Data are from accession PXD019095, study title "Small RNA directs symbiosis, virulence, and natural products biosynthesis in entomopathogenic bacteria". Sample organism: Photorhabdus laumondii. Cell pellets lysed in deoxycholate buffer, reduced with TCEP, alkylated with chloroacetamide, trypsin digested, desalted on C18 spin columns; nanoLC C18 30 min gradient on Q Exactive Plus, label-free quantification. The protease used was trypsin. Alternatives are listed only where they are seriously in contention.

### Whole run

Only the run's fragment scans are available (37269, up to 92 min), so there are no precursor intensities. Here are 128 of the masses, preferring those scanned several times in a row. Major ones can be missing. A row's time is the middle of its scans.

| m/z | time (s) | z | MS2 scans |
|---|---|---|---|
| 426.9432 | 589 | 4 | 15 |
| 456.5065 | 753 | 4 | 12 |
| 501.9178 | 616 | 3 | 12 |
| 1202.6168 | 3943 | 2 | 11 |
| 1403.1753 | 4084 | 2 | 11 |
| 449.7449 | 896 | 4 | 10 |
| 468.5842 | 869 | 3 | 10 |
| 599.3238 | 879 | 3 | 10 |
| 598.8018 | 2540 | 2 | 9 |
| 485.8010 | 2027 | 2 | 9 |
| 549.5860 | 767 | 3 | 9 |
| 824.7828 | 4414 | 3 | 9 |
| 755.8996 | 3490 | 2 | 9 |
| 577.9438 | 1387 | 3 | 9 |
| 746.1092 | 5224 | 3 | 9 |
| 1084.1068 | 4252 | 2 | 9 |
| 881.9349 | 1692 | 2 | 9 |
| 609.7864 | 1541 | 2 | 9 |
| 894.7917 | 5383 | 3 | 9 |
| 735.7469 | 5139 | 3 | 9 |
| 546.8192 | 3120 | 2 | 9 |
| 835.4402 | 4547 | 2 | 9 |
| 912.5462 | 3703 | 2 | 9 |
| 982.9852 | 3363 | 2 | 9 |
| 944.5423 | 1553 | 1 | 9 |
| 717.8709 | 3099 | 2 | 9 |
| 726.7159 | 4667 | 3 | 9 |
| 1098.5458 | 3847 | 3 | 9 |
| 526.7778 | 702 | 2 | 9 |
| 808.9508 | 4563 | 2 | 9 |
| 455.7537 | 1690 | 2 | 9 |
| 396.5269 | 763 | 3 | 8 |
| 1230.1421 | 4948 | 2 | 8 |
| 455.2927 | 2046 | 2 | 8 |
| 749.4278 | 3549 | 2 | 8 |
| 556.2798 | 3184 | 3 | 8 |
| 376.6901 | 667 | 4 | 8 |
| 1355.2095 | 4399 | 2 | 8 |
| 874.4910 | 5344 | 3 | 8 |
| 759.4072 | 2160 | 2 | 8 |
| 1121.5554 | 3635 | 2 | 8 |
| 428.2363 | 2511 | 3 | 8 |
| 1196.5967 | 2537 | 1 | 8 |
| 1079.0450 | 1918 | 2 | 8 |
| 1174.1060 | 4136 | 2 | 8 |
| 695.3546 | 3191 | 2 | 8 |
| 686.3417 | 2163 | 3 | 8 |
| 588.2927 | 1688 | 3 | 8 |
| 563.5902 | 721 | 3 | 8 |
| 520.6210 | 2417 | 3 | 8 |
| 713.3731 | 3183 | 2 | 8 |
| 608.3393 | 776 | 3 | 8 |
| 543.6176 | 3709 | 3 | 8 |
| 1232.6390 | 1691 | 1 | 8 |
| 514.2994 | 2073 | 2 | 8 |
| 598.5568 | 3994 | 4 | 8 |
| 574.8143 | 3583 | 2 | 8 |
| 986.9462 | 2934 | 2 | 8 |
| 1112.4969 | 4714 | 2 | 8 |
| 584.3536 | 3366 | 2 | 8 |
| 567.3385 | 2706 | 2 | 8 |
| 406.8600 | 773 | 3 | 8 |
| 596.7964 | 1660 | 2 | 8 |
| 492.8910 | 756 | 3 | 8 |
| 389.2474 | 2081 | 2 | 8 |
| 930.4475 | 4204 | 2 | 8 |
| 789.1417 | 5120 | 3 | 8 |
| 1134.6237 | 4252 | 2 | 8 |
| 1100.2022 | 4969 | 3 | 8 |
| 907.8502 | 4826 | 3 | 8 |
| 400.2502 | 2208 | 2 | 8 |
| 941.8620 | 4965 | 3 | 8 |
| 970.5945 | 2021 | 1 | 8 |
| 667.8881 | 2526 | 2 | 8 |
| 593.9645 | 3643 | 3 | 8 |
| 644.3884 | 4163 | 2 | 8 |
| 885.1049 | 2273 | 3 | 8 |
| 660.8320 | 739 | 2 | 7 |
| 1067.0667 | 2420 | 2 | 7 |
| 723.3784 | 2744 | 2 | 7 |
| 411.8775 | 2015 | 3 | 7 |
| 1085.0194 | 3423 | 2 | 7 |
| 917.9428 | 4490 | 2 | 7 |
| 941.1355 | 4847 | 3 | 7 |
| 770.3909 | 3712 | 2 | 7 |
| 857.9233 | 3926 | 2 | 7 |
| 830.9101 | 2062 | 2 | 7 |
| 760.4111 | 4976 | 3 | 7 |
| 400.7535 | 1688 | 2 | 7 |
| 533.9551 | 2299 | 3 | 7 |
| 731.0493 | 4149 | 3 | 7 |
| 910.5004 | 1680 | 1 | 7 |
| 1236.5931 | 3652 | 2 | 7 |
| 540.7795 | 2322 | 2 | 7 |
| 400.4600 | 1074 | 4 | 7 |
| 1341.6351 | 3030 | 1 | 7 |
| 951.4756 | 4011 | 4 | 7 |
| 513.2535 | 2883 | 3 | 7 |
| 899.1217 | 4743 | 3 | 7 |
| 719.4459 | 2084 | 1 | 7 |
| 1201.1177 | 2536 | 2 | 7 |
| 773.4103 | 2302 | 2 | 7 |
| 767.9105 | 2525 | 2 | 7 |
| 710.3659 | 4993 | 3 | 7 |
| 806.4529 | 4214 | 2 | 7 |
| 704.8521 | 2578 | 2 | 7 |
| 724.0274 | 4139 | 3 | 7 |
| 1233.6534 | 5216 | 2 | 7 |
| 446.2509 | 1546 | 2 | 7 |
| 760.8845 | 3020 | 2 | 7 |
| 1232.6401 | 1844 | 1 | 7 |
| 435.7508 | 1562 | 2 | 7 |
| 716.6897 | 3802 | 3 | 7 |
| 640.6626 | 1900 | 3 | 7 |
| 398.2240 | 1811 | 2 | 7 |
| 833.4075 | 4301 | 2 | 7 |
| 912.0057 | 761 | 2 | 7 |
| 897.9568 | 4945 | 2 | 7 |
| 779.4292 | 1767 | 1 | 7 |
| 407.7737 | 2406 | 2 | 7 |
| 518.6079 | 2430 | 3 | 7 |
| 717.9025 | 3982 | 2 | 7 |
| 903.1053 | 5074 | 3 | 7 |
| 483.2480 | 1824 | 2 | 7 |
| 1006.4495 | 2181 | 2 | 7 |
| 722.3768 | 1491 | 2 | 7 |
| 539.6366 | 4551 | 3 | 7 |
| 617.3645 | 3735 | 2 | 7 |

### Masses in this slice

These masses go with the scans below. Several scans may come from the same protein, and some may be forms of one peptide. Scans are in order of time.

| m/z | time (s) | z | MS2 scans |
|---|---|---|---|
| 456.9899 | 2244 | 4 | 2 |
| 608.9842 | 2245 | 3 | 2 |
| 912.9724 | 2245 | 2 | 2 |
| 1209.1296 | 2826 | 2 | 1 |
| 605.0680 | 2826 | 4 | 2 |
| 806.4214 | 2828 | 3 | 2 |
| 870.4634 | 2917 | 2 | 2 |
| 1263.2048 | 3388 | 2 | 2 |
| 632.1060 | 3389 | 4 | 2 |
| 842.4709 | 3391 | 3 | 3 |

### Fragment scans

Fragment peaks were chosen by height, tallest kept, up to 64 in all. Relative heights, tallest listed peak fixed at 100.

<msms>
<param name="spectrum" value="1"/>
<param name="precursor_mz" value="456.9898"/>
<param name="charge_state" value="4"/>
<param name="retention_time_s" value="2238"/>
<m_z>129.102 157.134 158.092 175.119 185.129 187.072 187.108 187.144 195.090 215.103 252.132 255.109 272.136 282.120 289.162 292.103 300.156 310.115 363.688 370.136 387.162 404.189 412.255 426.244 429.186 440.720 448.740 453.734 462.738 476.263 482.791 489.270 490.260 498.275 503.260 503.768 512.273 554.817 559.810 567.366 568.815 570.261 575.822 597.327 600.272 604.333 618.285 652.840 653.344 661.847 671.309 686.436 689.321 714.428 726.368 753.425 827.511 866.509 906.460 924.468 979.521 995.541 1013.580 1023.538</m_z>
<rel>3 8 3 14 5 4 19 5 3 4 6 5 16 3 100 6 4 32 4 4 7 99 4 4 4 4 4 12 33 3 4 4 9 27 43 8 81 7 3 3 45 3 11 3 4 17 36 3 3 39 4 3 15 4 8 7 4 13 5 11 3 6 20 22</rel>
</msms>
Candidates:
  DGHFLRPTVLADVDNR (confidence 99%)
Protein: 5-carboxymethyl-2-hydroxymuconate semialdehyde dehydrogenase (hpaE, A0A6L9JJ76)
Identified fragments: y1 at 175.119; y2 at 289.162; y3 at 404.189; y4 at 503.260; y4²⁺ at 252.132; y5 at 618.285; y6 at 689.321; b3 at 310.115; b6 at 726.368; b6²⁺ at 363.688; b8 at 924.468; b8²⁺ at 462.738; b9 at 1023.538; b9²⁺ at 512.273; b10²⁺ at 568.815; b11²⁺ at 604.333; b12²⁺ at 661.847; y1-NH3 at 158.092; y2-NH3 at 272.136; y3-NH3 at 387.162; y5-H2O at 600.272; y6-H2O at 671.309; b3-H2O at 292.103; b8-H2O at 906.460; b8-H2O²⁺ at 453.734; b10-H2O²⁺ at 559.810; b12-H2O²⁺ at 652.840; a3 at 282.120; a9 at 995.541; LA-CO internal at 157.134; LA internal at 185.129; AD internal at 187.072; DV-CO internal at 187.108; GH internal at 195.090; DV internal at 215.103; LAD internal at 300.156; PTVLAD internal at 597.327; b12-H2O²⁺+i at 653.344

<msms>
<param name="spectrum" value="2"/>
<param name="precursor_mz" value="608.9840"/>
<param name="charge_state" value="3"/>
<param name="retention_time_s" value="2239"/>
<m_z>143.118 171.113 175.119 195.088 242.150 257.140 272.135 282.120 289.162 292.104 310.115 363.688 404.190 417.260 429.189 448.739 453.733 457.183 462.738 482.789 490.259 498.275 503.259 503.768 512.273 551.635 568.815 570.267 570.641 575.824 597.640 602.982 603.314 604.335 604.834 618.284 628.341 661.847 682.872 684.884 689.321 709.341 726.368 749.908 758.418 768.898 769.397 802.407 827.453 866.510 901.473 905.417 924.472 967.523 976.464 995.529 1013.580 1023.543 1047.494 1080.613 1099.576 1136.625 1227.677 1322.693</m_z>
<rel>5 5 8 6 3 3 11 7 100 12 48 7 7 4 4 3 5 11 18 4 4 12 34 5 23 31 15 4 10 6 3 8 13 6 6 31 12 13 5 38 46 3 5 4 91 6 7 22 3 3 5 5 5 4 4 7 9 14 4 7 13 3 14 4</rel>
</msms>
Same neutral mass as scan 1, in a different charge state and at about the same time. The peaks in common include scan 1's b11²⁺, b12²⁺, y1, y2, y3, y4, y5 and y6.
Candidates:
  DGHFLRPTVLADVDNR (confidence 99%)
Protein: 5-carboxymethyl-2-hydroxymuconate semialdehyde dehydrogenase (hpaE, A0A6L9JJ76)
Identified fragments: y1 at 175.119; y2 at 289.162; y3 at 404.190; y4 at 503.259; y5 at 618.284; y6 at 689.321; y7 at 802.407; y8 at 901.473; y10 at 1099.576; y11²⁺ at 628.341; y12²⁺ at 684.884; y13²⁺ at 758.418; y14³⁺ at 551.635; y15³⁺ at 570.641; b3 at 310.115; b4 at 457.183; b5 at 570.267; b6 at 726.368; b6²⁺ at 363.688; b8 at 924.472; b8²⁺ at 462.738; b9 at 1023.543; b9²⁺ at 512.273; b10 at 1136.625; b10²⁺ at 568.815; b11²⁺ at 604.335; b12 at 1322.693; b12²⁺ at 661.847; b14²⁺ at 768.898; y2-NH3 at 272.135; y13-NH3²⁺ at 749.908; b3-H2O at 292.104; b6-NH3 at 709.341; b8-H2O²⁺ at 453.733; a3 at 282.120; a4 at 429.189; a9 at 995.529; precursor-H2O³⁺ at 602.982; precursor-NH3³⁺ at 603.314; GH internal at 195.088; FLR internal at 417.260; b11²⁺+i at 604.834; b14²⁺+i at 769.397
Looks chimeric with: AVAAGMNPMDLK/2 at m/z 609.31, with b2 at 171.113; b3 at 242.150; y8 at 905.417; y9 at 976.464; y10 at 1047.494

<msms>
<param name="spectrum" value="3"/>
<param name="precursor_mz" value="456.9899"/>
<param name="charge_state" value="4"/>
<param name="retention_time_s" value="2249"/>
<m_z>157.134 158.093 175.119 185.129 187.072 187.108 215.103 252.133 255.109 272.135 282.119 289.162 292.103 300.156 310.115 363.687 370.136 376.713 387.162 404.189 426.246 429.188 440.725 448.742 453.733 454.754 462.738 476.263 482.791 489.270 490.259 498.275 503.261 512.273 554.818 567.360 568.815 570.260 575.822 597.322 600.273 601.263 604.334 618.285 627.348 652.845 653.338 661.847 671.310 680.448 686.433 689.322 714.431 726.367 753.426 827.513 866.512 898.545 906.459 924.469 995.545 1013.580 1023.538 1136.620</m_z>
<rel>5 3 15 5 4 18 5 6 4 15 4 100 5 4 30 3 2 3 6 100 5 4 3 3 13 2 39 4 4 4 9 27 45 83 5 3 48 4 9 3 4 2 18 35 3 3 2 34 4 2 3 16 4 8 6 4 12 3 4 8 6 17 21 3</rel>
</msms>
Same neutral mass as scan 2, in a different charge state and at about the same time. Shared peaks include scan 2's b11²⁺, b12²⁺, y1, y2, y3, y4, y5 and y6.
Candidates:
  DGHFLRPTVLADVDNR (confidence 99%)
Protein: 5-carboxymethyl-2-hydroxymuconate semialdehyde dehydrogenase (hpaE, A0A6L9JJ76)
Identified fragments: y1 at 175.119; y2 at 289.162; y3 at 404.189; y4 at 503.261; y4²⁺ at 252.133; y5 at 618.285; y6 at 689.322; b3 at 310.115; b6 at 726.367; b6²⁺ at 363.687; b8 at 924.469; b8²⁺ at 462.738; b9 at 1023.538; b9²⁺ at 512.273; b10 at 1136.620; b10²⁺ at 568.815; b11²⁺ at 604.334; b12²⁺ at 661.847; y1-NH3 at 158.093; y2-NH3 at 272.135; y3-NH3 at 387.162; y5-H2O at 600.273; y5-NH3 at 601.263; y6-H2O at 671.310; b3-H2O at 292.103; b8-H2O at 906.459; b8-H2O²⁺ at 453.733; b12-H2O²⁺ at 652.845; b12-NH3²⁺ at 653.338; a3 at 282.119; a9 at 995.545; LA-CO internal at 157.134; LA internal at 185.129; AD internal at 187.072; DV-CO internal at 187.108; DV internal at 215.103; LAD internal at 300.156; PTVLAD internal at 597.322

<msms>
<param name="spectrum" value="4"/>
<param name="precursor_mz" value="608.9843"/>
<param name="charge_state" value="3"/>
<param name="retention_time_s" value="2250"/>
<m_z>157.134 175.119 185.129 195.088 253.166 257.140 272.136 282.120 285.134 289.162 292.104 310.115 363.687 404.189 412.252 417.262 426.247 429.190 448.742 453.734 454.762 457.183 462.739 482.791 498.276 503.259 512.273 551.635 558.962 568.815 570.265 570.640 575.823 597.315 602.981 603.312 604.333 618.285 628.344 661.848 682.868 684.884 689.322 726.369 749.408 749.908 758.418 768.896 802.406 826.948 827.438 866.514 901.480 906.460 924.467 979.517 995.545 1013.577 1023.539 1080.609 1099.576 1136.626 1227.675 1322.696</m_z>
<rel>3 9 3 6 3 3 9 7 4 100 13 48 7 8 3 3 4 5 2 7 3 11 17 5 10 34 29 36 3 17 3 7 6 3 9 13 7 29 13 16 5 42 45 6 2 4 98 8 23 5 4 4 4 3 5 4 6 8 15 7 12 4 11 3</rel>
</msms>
The same neutral mass as scan 3, in a different charge state and at about the same time. Recurring here: scan 3's b11²⁺, b12²⁺, y1, y2, y3, y4, y5 and y6.
Candidates:
  DGHFLRPTVLADVDNR (confidence 99%)
Protein: 5-carboxymethyl-2-hydroxymuconate semialdehyde dehydrogenase (hpaE, A0A6L9JJ76)
Identified fragments: y1 at 175.119; y2 at 289.162; y3 at 404.189; y4 at 503.259; y5 at 618.285; y6 at 689.322; y7 at 802.406; y8 at 901.480; y10 at 1099.576; y11²⁺ at 628.344; y12²⁺ at 684.884; y13²⁺ at 758.418; y14²⁺ at 826.948; y14³⁺ at 551.635; y15³⁺ at 570.640; b3 at 310.115; b4 at 457.183; b5 at 570.265; b6 at 726.369; b6²⁺ at 363.687; b8 at 924.467; b8²⁺ at 462.739; b9 at 1023.539; b9²⁺ at 512.273; b10 at 1136.626; b10²⁺ at 568.815; b11²⁺ at 604.333; b12 at 1322.696; b12²⁺ at 661.848; b14²⁺ at 768.896; y2-NH3 at 272.136; y13-H2O²⁺ at 749.408; y13-NH3²⁺ at 749.908; b3-H2O at 292.104; b8-H2O at 906.460; b8-H2O²⁺ at 453.734; a3 at 282.120; a4 at 429.190; a9 at 995.545; precursor-H2O³⁺ at 602.981; precursor-NH3³⁺ at 603.312; LA-CO internal at 157.134; LA internal at 185.129; GH internal at 195.088; HF-CO internal at 257.140; HF internal at 285.134; FLR internal at 417.262; y14²⁺+i at 827.438

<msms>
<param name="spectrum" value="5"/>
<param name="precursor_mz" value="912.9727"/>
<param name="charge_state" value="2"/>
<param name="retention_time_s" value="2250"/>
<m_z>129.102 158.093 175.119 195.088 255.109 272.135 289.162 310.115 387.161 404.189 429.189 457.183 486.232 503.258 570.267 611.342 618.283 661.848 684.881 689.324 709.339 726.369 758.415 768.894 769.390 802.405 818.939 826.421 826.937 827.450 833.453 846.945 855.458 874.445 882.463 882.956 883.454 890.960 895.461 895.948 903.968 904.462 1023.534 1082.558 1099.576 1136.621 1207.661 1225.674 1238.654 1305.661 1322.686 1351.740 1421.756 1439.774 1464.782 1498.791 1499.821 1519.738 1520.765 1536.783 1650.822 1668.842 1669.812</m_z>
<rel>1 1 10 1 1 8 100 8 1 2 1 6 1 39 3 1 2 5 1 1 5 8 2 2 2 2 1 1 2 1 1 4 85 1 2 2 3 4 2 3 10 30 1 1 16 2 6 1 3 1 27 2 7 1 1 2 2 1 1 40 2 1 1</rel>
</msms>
Same neutral mass as scan 4, at another charge and at about the same time. Shared peaks include scan 4's y3, y4, y5, y6, y7, y10, y12²⁺ and y13²⁺.
Candidates:
  DGHFLRPTVLADVDNR (confidence 99%)
Protein: 5-carboxymethyl-2-hydroxymuconate semialdehyde dehydrogenase (hpaE, A0A6L9JJ76)
Identified fragments: y1 at 175.119; y2 at 289.162; y3 at 404.189; y4 at 503.258; y5 at 618.283; y6 at 689.324; y7 at 802.405; y10 at 1099.576; y12²⁺ at 684.881; y13²⁺ at 758.415; y15²⁺ at 855.458; b3 at 310.115; b4 at 457.183; b5 at 570.267; b6 at 726.369; b9 at 1023.534; b10 at 1136.621; b11 at 1207.661; b12 at 1322.686; b12²⁺ at 661.848; b13 at 1421.756; b14 at 1536.783; b14²⁺ at 768.894; b15 at 1650.822; y1-NH3 at 158.093; y2-NH3 at 272.135; y3-NH3 at 387.161; y4-NH3 at 486.232; y10-NH3 at 1082.558; y11-NH3 at 1238.654; y12-NH3 at 1351.740; y13-NH3 at 1498.791; y15-NH3²⁺ at 846.945; b6-NH3 at 709.339; b12-NH3 at 1305.661; a4 at 429.189; precursor-H2O²⁺ at 903.968; precursor-NH3²⁺ at 904.462; GH internal at 195.088; b14²⁺+i at 769.390

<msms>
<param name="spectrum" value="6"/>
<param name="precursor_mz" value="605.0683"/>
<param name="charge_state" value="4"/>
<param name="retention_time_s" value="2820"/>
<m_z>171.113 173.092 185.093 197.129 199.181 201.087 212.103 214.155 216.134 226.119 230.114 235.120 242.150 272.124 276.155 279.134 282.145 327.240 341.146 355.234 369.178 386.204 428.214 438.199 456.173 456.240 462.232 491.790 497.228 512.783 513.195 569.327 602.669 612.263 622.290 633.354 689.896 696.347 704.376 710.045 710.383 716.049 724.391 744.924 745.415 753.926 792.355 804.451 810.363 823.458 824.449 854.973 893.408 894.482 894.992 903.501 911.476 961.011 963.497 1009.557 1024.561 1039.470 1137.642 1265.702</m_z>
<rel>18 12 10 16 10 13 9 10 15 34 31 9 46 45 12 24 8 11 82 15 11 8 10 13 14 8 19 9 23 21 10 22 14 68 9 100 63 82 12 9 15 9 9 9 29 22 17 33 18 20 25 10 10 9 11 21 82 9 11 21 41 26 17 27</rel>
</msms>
Candidates:
  VGDPQDPTTQIGALISKPHWEK (confidence 99%)
Protein: 5-carboxymethyl-2-hydroxymuconate semialdehyde dehydrogenase (hpaE, A0A6L9JJ76)
Identified fragments: y2 at 276.155; y3 at 462.232; y5 at 696.347; y6 at 824.449; y7 at 911.476; y7²⁺ at 456.240; y8 at 1024.561; y8²⁺ at 512.783; y9 at 1137.642; y9²⁺ at 569.327; y11 at 1265.702; y11²⁺ at 633.354; y12²⁺ at 689.896; y13²⁺ at 753.926; y14²⁺ at 804.451; y15²⁺ at 854.973; y16²⁺ at 903.501; y16³⁺ at 602.669; y17²⁺ at 961.011; y19³⁺ at 716.049; b3 at 272.124; b4 at 369.178; b6 at 612.263; b8 at 810.363; b10 at 1039.470; y13-H2O²⁺ at 744.924; y13-NH3²⁺ at 745.415; y16-NH3²⁺ at 894.992; b8-H2O at 792.355; b9-H2O at 893.408; IG internal at 171.113; TQ-H2O internal at 212.103; QI-CO internal at 214.155; SK internal at 216.134; PQ internal at 226.119; TQ internal at 230.114; PH internal at 235.120; QI internal at 242.150; DPQ internal at 341.146; IGAL internal at 355.234; PTTQ internal at 428.214; PQDP internal at 438.199; DPQD internal at 456.173

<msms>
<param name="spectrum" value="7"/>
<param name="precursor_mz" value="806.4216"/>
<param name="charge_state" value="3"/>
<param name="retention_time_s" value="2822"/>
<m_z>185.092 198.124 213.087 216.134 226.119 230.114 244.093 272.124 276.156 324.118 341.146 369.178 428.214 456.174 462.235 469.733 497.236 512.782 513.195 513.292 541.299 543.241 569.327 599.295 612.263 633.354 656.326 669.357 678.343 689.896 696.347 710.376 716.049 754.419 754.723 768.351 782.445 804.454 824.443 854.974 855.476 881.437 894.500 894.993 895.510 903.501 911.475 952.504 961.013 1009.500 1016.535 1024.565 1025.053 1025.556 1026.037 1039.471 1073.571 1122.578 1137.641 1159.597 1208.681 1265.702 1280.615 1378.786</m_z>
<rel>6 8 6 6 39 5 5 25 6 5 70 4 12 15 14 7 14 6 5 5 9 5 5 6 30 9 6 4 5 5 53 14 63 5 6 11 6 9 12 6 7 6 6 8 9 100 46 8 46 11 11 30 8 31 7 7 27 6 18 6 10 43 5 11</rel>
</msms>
The same neutral mass as scan 6, at another charge and at about the same time. Recurring here: scan 6's y11, y11²⁺, y12²⁺, y14²⁺, y15²⁺, y16²⁺, y17²⁺ and y19³⁺.
Candidates:
  VGDPQDPTTQIGALISKPHWEK (confidence 99%)
Protein: 5-carboxymethyl-2-hydroxymuconate semialdehyde dehydrogenase (hpaE, A0A6L9JJ76)
Identified fragments: y2 at 276.156; y3 at 462.235; y4 at 599.295; y5 at 696.347; y6 at 824.443; y7 at 911.475; y8 at 1024.565; y8²⁺ at 512.782; y9 at 1137.641; y9²⁺ at 569.327; y10 at 1208.681; y11 at 1265.702; y11²⁺ at 633.354; y12 at 1378.786; y12²⁺ at 689.896; y14²⁺ at 804.454; y15²⁺ at 854.974; y16²⁺ at 903.501; y17²⁺ at 961.013; y19²⁺ at 1073.571; y19³⁺ at 716.049; y21²⁺ at 1159.597; b3 at 272.124; b4 at 369.178; b5 at 497.236; b6 at 612.263; b10 at 1039.471; b13 at 1280.615; y5-H2O at 678.343; y16-H2O²⁺ at 894.500; y16-NH3²⁺ at 894.993; y17-NH3²⁺ at 952.504; y18-NH3²⁺ at 1016.535; y20-NH3²⁺ at 1122.578; DP-CO internal at 185.092; PQ-CO internal at 198.124; DP internal at 213.087; SK internal at 216.134; PQ internal at 226.119; TQ internal at 230.114; QD internal at 244.093; DPQ internal at 341.146; PTTQ internal at 428.214; DPQD internal at 456.174; PTTQI internal at 541.299; y8²⁺+i at 513.292; y15²⁺+i at 855.476; y16-NH3²⁺+i at 895.510; y8+i at 1025.556

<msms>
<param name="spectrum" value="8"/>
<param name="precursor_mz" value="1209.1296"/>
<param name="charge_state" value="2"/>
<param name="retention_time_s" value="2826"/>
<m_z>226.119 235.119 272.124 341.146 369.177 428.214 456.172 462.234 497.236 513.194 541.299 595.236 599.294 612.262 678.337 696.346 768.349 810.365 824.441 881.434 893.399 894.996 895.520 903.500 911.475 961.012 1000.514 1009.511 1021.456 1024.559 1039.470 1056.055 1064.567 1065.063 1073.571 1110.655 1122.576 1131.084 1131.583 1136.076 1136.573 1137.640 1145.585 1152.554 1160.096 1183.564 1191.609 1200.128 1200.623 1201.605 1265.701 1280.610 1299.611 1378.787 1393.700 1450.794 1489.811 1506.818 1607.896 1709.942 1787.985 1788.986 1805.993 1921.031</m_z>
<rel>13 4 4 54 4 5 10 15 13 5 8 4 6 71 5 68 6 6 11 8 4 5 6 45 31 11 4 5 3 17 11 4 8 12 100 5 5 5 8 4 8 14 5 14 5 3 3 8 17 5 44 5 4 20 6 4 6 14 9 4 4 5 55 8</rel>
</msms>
Same neutral mass as scan 6, in a different charge state and at about the same time. Recurring here: scan 6's y5, y6, y7, y8, y9, y11, y16²⁺ and y17²⁺.
Candidates:
  VGDPQDPTTQIGALISKPHWEK (confidence 99%)
Protein: 5-carboxymethyl-2-hydroxymuconate semialdehyde dehydrogenase (hpaE, A0A6L9JJ76)
Identified fragments: y3 at 462.234; y4 at 599.294; y5 at 696.346; y6 at 824.441; y7 at 911.475; y8 at 1024.559; y9 at 1137.640; y11 at 1265.701; y12 at 1378.787; y14 at 1607.896; y16 at 1805.993; y16²⁺ at 903.500; y17 at 1921.031; y17²⁺ at 961.012; y19²⁺ at 1073.571; y20²⁺ at 1131.084; b3 at 272.124; b4 at 369.177; b5 at 497.236; b6 at 612.262; b8 at 810.365; b10 at 1039.470; b11 at 1152.554; b13 at 1280.610; b14 at 1393.700; b21²⁺ at 1136.076; y5-H2O at 678.337; y16-H2O at 1787.985; y19-H2O²⁺ at 1064.567; y19-NH3²⁺ at 1065.063; y20-NH3²⁺ at 1122.576; b6-NH3 at 595.236; b9-H2O at 893.399; b10-H2O at 1021.456; precursor-H2O²⁺ at 1200.128; precursor-NH3²⁺ at 1200.623; PQ internal at 226.119; PH internal at 235.119; DPQ internal at 341.146; PTTQ internal at 428.214; DPQD internal at 456.172; PTTQI internal at 541.299; y20²⁺+i at 1131.583; b21²⁺+i at 1136.573; y16-H2O+i at 1788.986

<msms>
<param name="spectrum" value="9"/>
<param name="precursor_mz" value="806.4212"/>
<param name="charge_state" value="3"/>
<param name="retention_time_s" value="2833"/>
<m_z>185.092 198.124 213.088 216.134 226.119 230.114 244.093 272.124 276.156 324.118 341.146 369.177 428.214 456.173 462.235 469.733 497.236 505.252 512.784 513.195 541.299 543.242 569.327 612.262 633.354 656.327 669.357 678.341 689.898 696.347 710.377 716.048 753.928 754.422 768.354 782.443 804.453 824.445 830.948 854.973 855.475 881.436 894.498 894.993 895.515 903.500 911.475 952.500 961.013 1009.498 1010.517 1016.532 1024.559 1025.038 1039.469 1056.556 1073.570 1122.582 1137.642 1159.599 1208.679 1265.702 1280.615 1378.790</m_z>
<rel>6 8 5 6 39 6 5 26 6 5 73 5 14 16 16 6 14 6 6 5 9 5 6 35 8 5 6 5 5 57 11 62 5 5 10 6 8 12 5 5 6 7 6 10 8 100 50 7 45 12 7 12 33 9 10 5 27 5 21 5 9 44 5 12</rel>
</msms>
The same precursor as scan 7 and at about the same time. The peaks in common include scan 7's y12²⁺, y14²⁺, y15²⁺, y16²⁺, y17²⁺, y19²⁺, y19³⁺ and y21²⁺.
Candidates:
  VGDPQDPTTQIGALISKPHWEK (confidence 99%)
Protein: 5-carboxymethyl-2-hydroxymuconate semialdehyde dehydrogenase (hpaE, A0A6L9JJ76)
Identified fragments: y2 at 276.156; y3 at 462.235; y5 at 696.347; y6 at 824.445; y7 at 911.475; y8 at 1024.559; y8²⁺ at 512.784; y9 at 1137.642; y9²⁺ at 569.327; y10 at 1208.679; y11 at 1265.702; y11²⁺ at 633.354; y12 at 1378.790; y12²⁺ at 689.898; y13²⁺ at 753.928; y14²⁺ at 804.453; y15²⁺ at 854.973; y16²⁺ at 903.500; y17²⁺ at 961.013; y18²⁺ at 1025.038; y19²⁺ at 1073.570; y19³⁺ at 716.048; y21²⁺ at 1159.599; b3 at 272.124; b4 at 369.177; b5 at 497.236; b6 at 612.262; b10 at 1039.469; b13 at 1280.615; y5-H2O at 678.341; y16-H2O²⁺ at 894.498; y16-NH3²⁺ at 894.993; y17-NH3²⁺ at 952.500; y18-NH3²⁺ at 1016.532; DP-CO internal at 185.092; PQ-CO internal at 198.124; DP internal at 213.088; SK internal at 216.134; PQ internal at 226.119; TQ internal at 230.114; QD internal at 244.093; DPQ internal at 341.146; PTTQ internal at 428.214; DPQD internal at 456.173; PTTQI internal at 541.299; y13²⁺+i at 754.422; y15²⁺+i at 855.475

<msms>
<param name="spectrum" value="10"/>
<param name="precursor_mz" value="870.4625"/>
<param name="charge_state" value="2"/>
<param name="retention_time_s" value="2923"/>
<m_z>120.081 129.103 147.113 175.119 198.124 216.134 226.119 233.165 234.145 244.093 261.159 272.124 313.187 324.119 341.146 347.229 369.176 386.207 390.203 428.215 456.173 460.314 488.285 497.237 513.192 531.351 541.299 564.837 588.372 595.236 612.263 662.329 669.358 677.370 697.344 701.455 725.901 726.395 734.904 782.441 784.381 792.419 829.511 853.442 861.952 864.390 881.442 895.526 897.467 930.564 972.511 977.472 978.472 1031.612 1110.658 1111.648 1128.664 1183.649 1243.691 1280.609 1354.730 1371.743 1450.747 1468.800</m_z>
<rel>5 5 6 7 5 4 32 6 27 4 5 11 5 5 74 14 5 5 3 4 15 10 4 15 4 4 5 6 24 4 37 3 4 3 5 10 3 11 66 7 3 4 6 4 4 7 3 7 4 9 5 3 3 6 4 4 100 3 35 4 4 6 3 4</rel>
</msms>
Compared with scan 9, this peptide measures about 677.33 Da lighter. Recurring here: that scan's b3, b4, b5, b6 and b13. Moved by the same mass: that scan's y6 to 147.113 (y1 here), y7 to 234.145 (y2 here), y8 to 347.229 (y3 here), y9 to 460.314 (y4 here), y10 to 531.351 (y5 here).
Candidates:
  VGDPQDPTTQIGALISK (confidence 99%)
Protein: 5-carboxymethyl-2-hydroxymuconate semialdehyde dehydrogenase (hpaE, A0A6L9JJ76)
Identified fragments: y1 at 147.113; y2 at 234.145; y3 at 347.229; y4 at 460.314; y5 at 531.351; y6 at 588.372; y7 at 701.455; y8 at 829.511; y9 at 930.564; y10 at 1031.612; y11 at 1128.664; y11²⁺ at 564.837; y12 at 1243.691; y13 at 1371.743; y14 at 1468.800; y14²⁺ at 734.904; y15²⁺ at 792.419; b3 at 272.124; b4 at 369.176; b5 at 497.237; b6 at 612.263; b13 at 1280.609; y2-H2O at 216.134; y11-H2O at 1110.658; y13-NH3 at 1354.730; y13-H2O²⁺ at 677.370; y14-H2O²⁺ at 725.901; y14-NH3²⁺ at 726.395; b6-NH3 at 595.236; a2 at 129.103; precursor-NH3²⁺ at 861.952; PQ-CO internal at 198.124; PQ internal at 226.119; QD internal at 244.093; DPQ internal at 341.146; PTTQ internal at 428.215; DPQD internal at 456.173; PTTQI internal at 541.299; y11-H2O+i at 1111.648

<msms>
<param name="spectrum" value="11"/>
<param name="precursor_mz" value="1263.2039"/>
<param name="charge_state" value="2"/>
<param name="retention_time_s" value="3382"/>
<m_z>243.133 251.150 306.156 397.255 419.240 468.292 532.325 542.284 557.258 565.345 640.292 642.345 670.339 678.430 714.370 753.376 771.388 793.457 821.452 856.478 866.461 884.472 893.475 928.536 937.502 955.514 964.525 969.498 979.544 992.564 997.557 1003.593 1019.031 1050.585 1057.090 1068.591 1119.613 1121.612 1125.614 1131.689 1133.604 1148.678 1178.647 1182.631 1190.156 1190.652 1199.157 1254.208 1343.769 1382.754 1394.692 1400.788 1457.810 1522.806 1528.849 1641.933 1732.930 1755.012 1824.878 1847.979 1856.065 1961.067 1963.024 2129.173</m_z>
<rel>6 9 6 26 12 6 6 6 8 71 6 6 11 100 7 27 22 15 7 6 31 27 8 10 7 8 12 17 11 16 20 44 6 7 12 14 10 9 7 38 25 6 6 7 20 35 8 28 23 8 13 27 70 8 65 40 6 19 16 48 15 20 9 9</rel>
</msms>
Candidates:
  LGIEEGATLLAGGPDKPIDLPAHLK (confidence 99%)
Protein: 5-carboxymethyl-2-hydroxymuconate semialdehyde dehydrogenase (hpaE, A0A6L9JJ76)
Identified fragments: y3 at 397.255; y4 at 468.292; y5 at 565.345; y6 at 678.430; y7 at 793.457; y9 at 1003.593; y10 at 1131.689; y12 at 1343.769; y13 at 1400.788; y14 at 1457.810; y15 at 1528.849; y16 at 1641.933; y17 at 1755.012; y18 at 1856.065; y18²⁺ at 928.536; y20²⁺ at 992.564; y21²⁺ at 1057.090; y22²⁺ at 1121.612; b5 at 542.284; b7 at 670.339; b8 at 771.388; b9 at 884.472; b10 at 997.557; b11 at 1068.591; b12 at 1125.614; b13 at 1182.631; b16 at 1522.806; b19 at 1847.979; b20 at 1961.067; b23²⁺ at 1133.604; b24²⁺ at 1190.156; b8-H2O at 753.376; b9-H2O at 866.461; b10-H2O at 979.544; b11-H2O at 1050.585; a7 at 642.345; a9 at 856.478; IE internal at 243.133; HL internal at 251.150; PAH internal at 306.156; LPAH internal at 419.240; b24²⁺+i at 1190.652

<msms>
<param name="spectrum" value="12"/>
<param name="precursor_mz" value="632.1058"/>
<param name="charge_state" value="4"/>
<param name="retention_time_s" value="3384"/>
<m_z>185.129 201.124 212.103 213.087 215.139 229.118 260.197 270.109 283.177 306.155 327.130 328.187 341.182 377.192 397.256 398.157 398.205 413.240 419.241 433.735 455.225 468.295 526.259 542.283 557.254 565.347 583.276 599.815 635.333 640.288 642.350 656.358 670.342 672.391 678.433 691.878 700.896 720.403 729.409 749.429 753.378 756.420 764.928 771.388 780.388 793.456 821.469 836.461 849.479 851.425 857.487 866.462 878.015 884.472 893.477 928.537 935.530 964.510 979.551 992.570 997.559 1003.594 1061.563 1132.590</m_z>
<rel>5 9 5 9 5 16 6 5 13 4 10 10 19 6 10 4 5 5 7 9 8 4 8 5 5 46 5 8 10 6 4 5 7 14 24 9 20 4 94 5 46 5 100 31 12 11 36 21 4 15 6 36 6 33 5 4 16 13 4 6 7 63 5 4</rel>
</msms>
Same neutral mass as scan 11, in a different charge state and at about the same time. Shared peaks include that scan's y3, y4, y5, y6, y7, y9, y18²⁺ and y20²⁺.
Candidates:
  LGIEEGATLLAGGPDKPIDLPAHLK (confidence 99%)
Protein: 5-carboxymethyl-2-hydroxymuconate semialdehyde dehydrogenase (hpaE, A0A6L9JJ76)
Identified fragments: y2 at 260.197; y3 at 397.256; y4 at 468.295; y5 at 565.347; y5²⁺ at 283.177; y6 at 678.433; y7 at 793.456; y9 at 1003.594; y12²⁺ at 672.391; y13²⁺ at 700.896; y14²⁺ at 729.409; y15²⁺ at 764.928; y16²⁺ at 821.469; y17²⁺ at 878.015; y18²⁺ at 928.537; y20²⁺ at 992.570; b4 at 413.240; b5 at 542.283; b7 at 670.342; b8 at 771.388; b9 at 884.472; b10 at 997.559; y14-H2O²⁺ at 720.403; y15-NH3²⁺ at 756.420; b8-H2O at 753.378; b9-H2O at 866.462; b10-H2O at 979.551; a7 at 642.350; LA internal at 185.129; GGP internal at 212.103; PD internal at 213.087; TL internal at 215.139; GPD internal at 270.109; PAH internal at 306.155; GGPD internal at 327.130; PDK internal at 341.182; GPDK internal at 398.205; LPAH internal at 419.241
Looks chimeric with: DLVVSLAYQVR/2 at m/z 631.86, with b2 at 229.118; b3 at 328.187; y6 at 749.429; y7 at 836.461; y8 at 935.530

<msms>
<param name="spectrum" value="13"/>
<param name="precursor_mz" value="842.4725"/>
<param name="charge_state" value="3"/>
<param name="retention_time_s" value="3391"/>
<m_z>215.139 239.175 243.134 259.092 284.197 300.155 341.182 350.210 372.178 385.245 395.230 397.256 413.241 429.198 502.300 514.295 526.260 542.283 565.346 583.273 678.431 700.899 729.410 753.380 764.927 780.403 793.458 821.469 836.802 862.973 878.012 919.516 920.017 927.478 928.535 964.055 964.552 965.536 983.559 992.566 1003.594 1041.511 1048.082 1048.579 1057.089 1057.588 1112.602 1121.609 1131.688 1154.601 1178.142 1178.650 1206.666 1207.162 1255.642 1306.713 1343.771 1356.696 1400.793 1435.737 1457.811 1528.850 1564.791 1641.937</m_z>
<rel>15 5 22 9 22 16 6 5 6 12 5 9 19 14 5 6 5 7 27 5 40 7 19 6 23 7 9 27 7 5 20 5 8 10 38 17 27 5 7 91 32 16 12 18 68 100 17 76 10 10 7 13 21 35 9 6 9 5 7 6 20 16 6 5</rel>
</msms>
The same neutral mass as scan 12, in a different charge state and at about the same time. The peaks in common include that scan's y9, y13²⁺, y14²⁺, y15²⁺, y16²⁺, y17²⁺, y18²⁺ and y20²⁺.
Candidates:
  LGIEEGATLLAGGPDKPIDLPAHLK (confidence 99%)
Protein: 5-carboxymethyl-2-hydroxymuconate semialdehyde dehydrogenase (hpaE, A0A6L9JJ76)
Identified fragments: y3 at 397.256; y5 at 565.346; y6 at 678.431; y7 at 793.458; y9 at 1003.594; y9²⁺ at 502.300; y10 at 1131.688; y12 at 1343.771; y13 at 1400.793; y13²⁺ at 700.899; y14 at 1457.811; y14²⁺ at 729.410; y15 at 1528.850; y15²⁺ at 764.927; y16 at 1641.937; y16²⁺ at 821.469; y17²⁺ at 878.012; y18²⁺ at 928.535; y19²⁺ at 964.055; y20²⁺ at 992.566; y21²⁺ at 1057.089; y22²⁺ at 1121.609; y23²⁺ at 1178.142; y24²⁺ at 1206.666; b3 at 284.197; b4 at 413.241; b5 at 542.283; y18-NH3²⁺ at 920.017; y20-H2O²⁺ at 983.559; y21-H2O²⁺ at 1048.082; y21-NH3²⁺ at 1048.579; y22-H2O²⁺ at 1112.602; b4-H2O at 395.230; b8-H2O at 753.380; a4 at 385.245; a5 at 514.295; precursor-NH3³⁺ at 836.802; TL internal at 215.139; IE internal at 243.134; EE internal at 259.092; GIE internal at 300.155; PDK internal at 341.182; IEE internal at 372.178; GIEE internal at 429.198; y19²⁺+i at 964.552; y21²⁺+i at 1057.588; y23²⁺+i at 1178.650; y24²⁺+i at 1207.162
Looks chimeric with: TDLTTLNFNLSGAYR/2 at m/z 843.43, with y7 at 780.403; y8 at 927.478; y9 at 1041.511; y10 at 1154.601; y11 at 1255.642; y12 at 1356.696

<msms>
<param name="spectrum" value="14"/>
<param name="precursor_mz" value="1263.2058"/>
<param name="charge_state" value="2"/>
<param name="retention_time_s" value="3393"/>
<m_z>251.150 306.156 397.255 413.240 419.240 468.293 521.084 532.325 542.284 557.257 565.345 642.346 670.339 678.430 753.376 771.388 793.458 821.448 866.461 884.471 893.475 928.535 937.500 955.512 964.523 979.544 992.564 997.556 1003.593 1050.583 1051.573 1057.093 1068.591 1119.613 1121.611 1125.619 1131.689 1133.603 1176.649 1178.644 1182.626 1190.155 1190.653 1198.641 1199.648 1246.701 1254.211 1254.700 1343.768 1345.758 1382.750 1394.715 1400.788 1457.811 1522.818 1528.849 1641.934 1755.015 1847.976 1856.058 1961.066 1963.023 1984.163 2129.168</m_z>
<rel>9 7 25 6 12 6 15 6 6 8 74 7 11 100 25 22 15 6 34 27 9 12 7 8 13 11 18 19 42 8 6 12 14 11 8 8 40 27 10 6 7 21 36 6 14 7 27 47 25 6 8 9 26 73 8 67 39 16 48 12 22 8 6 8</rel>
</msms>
Same neutral mass as scan 13, in a different charge state and at about the same time. Shared peaks include that scan's y13, y14, y15, y16, y18²⁺, y20²⁺, y21²⁺ and y22²⁺.
Candidates:
  LGIEEGATLLAGGPDKPIDLPAHLK (confidence 99%)
Protein: 5-carboxymethyl-2-hydroxymuconate semialdehyde dehydrogenase (hpaE, A0A6L9JJ76)
Identified fragments: y3 at 397.255; y4 at 468.293; y5 at 565.345; y6 at 678.430; y7 at 793.458; y9 at 1003.593; y10 at 1131.689; y12 at 1343.768; y13 at 1400.788; y14 at 1457.811; y15 at 1528.849; y16 at 1641.934; y17 at 1755.015; y18 at 1856.058; y18²⁺ at 928.535; y20²⁺ at 992.564; y21²⁺ at 1057.093; y22²⁺ at 1121.611; b4 at 413.240; b5 at 542.284; b7 at 670.339; b8 at 771.388; b9 at 884.471; b10 at 997.556; b11 at 1068.591; b12 at 1125.619; b13 at 1182.626; b15 at 1394.715; b16 at 1522.818; b19 at 1847.976; b20 at 1961.066; b23²⁺ at 1133.603; b24²⁺ at 1190.155; b8-H2O at 753.376; b9-H2O at 866.461; b10-H2O at 979.544; b11-H2O at 1050.583; a7 at 642.346; precursor-NH3²⁺ at 1254.700; HL internal at 251.150; PAH internal at 306.156; LPAH internal at 419.240; b11-H2O+i at 1051.573; b24²⁺+i at 1190.653

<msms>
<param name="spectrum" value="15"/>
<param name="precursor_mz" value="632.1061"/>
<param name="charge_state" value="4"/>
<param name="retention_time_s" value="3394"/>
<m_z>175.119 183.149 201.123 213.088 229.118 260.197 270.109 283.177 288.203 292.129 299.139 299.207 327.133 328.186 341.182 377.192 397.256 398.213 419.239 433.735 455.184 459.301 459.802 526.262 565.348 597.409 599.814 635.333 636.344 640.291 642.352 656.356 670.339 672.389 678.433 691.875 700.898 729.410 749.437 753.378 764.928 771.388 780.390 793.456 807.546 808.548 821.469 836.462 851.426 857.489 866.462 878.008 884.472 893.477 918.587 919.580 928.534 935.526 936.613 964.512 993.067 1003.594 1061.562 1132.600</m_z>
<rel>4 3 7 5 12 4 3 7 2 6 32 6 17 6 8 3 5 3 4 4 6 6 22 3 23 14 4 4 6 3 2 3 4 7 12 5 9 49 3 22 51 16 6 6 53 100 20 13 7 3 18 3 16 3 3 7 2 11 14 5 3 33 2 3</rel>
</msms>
The same neutral mass as scan 13, at another charge and at about the same time. Shared peaks include that scan's y7, y9, y13²⁺, y14²⁺, y15²⁺, y16²⁺, y17²⁺ and y18²⁺.
Candidates:
  LGIEEGATLLAGGPDKPIDLPAHLK (confidence 99%)
Protein: 5-carboxymethyl-2-hydroxymuconate semialdehyde dehydrogenase (hpaE, A0A6L9JJ76)
Identified fragments: y2 at 260.197; y3 at 397.256; y5 at 565.348; y5²⁺ at 283.177; y6 at 678.433; y7 at 793.456; y9 at 1003.594; y12²⁺ at 672.389; y13²⁺ at 700.898; y14²⁺ at 729.410; y15²⁺ at 764.928; y16²⁺ at 821.469; y17²⁺ at 878.008; y18²⁺ at 928.534; b7 at 670.339; b8 at 771.388; b9 at 884.472; b8-H2O at 753.378; b9-H2O at 866.462; a7 at 642.352; PD internal at 213.088; GPD internal at 270.109; GGPD internal at 327.133; PDK internal at 341.182; LPAH internal at 419.239
Looks chimeric with: DLVVSLAYQVR/2 at m/z 631.86, with y1 at 175.119; b2 at 229.118; b3 at 328.186; y5 at 636.344; y6 at 749.437; y7 at 836.462; y8 at 935.526

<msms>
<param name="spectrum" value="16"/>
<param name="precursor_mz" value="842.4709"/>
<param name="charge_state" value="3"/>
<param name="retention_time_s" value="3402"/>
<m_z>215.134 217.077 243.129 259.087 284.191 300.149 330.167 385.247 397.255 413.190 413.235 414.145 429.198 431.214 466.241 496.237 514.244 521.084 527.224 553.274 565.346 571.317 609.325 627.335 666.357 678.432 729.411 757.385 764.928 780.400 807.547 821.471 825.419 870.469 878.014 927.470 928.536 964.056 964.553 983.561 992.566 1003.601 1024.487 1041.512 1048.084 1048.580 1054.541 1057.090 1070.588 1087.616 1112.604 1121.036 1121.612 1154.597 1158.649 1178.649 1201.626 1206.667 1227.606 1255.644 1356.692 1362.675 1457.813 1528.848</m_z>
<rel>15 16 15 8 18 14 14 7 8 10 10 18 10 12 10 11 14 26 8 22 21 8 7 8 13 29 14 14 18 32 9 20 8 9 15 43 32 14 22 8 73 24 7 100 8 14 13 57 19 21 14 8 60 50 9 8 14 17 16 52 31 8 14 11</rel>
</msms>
Same neutral mass as scan 11, in a different charge state and at about the same time. Recurring here: that scan's y6, y9, y14, y15, y18²⁺, y20²⁺, y21²⁺ and y22²⁺.
Candidates:
  LGIEEGATLLAGGPDKPIDLPAHLK (confidence 99%)
Protein: 5-carboxymethyl-2-hydroxymuconate semialdehyde dehydrogenase (hpaE, A0A6L9JJ76)
Identified fragments: y3 at 397.255; y5 at 565.346; y6 at 678.432; y9 at 1003.601; y14 at 1457.813; y14²⁺ at 729.411; y15 at 1528.848; y15²⁺ at 764.928; y16²⁺ at 821.471; y17²⁺ at 878.014; y18²⁺ at 928.536; y19²⁺ at 964.056; y20²⁺ at 992.566; y21²⁺ at 1057.090; y22²⁺ at 1121.612; y24²⁺ at 1206.667; y20-H2O²⁺ at 983.561; y21-H2O²⁺ at 1048.084; y21-NH3²⁺ at 1048.580; y22-H2O²⁺ at 1112.604; GIEE internal at 429.198; y19²⁺+i at 964.553
Looks chimeric with: TDLTTLNFNLSGAYR/2 at m/z 843.43, with b3 at 330.167; b4 at 431.214; y4 at 466.241; y5 at 553.274; y6 at 666.357; y7 at 780.400; y8 at 927.470; y9 at 1041.512; y10 at 1154.597; y11 at 1255.644; y12 at 1356.692

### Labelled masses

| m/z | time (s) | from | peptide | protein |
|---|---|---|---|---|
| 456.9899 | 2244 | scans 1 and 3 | DGHFLRPTVLADVDNR | hpaE |
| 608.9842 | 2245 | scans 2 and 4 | DGHFLRPTVLADVDNR | hpaE |
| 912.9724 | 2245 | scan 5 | DGHFLRPTVLADVDNR | hpaE |
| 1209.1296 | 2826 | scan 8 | VGDPQDPTTQIGALISKPHWEK | hpaE |
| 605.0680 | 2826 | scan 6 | VGDPQDPTTQIGALISKPHWEK | hpaE |
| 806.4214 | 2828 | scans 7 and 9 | VGDPQDPTTQIGALISKPHWEK | hpaE |
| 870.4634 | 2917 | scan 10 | VGDPQDPTTQIGALISK | hpaE |
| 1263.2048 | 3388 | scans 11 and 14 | LGIEEGATLLAGGPDKPIDLPAHLK | hpaE |
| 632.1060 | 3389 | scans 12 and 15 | LGIEEGATLLAGGPDKPIDLPAHLK | hpaE |
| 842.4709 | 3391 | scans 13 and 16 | LGIEEGATLLAGGPDKPIDLPAHLK | hpaE |

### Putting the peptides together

- Scans 1, 2, 3, 4, 5, 6, 7, 8, 9, 10, 11, 12, 13, 14, 15 and 16: 4 peptides of 5-carboxymethyl-2-hydroxymuconate semialdehyde dehydrogenase (hpaE, A0A6L9JJ76). These scans cover residues 307-328 and 335-375 of its 488 residues.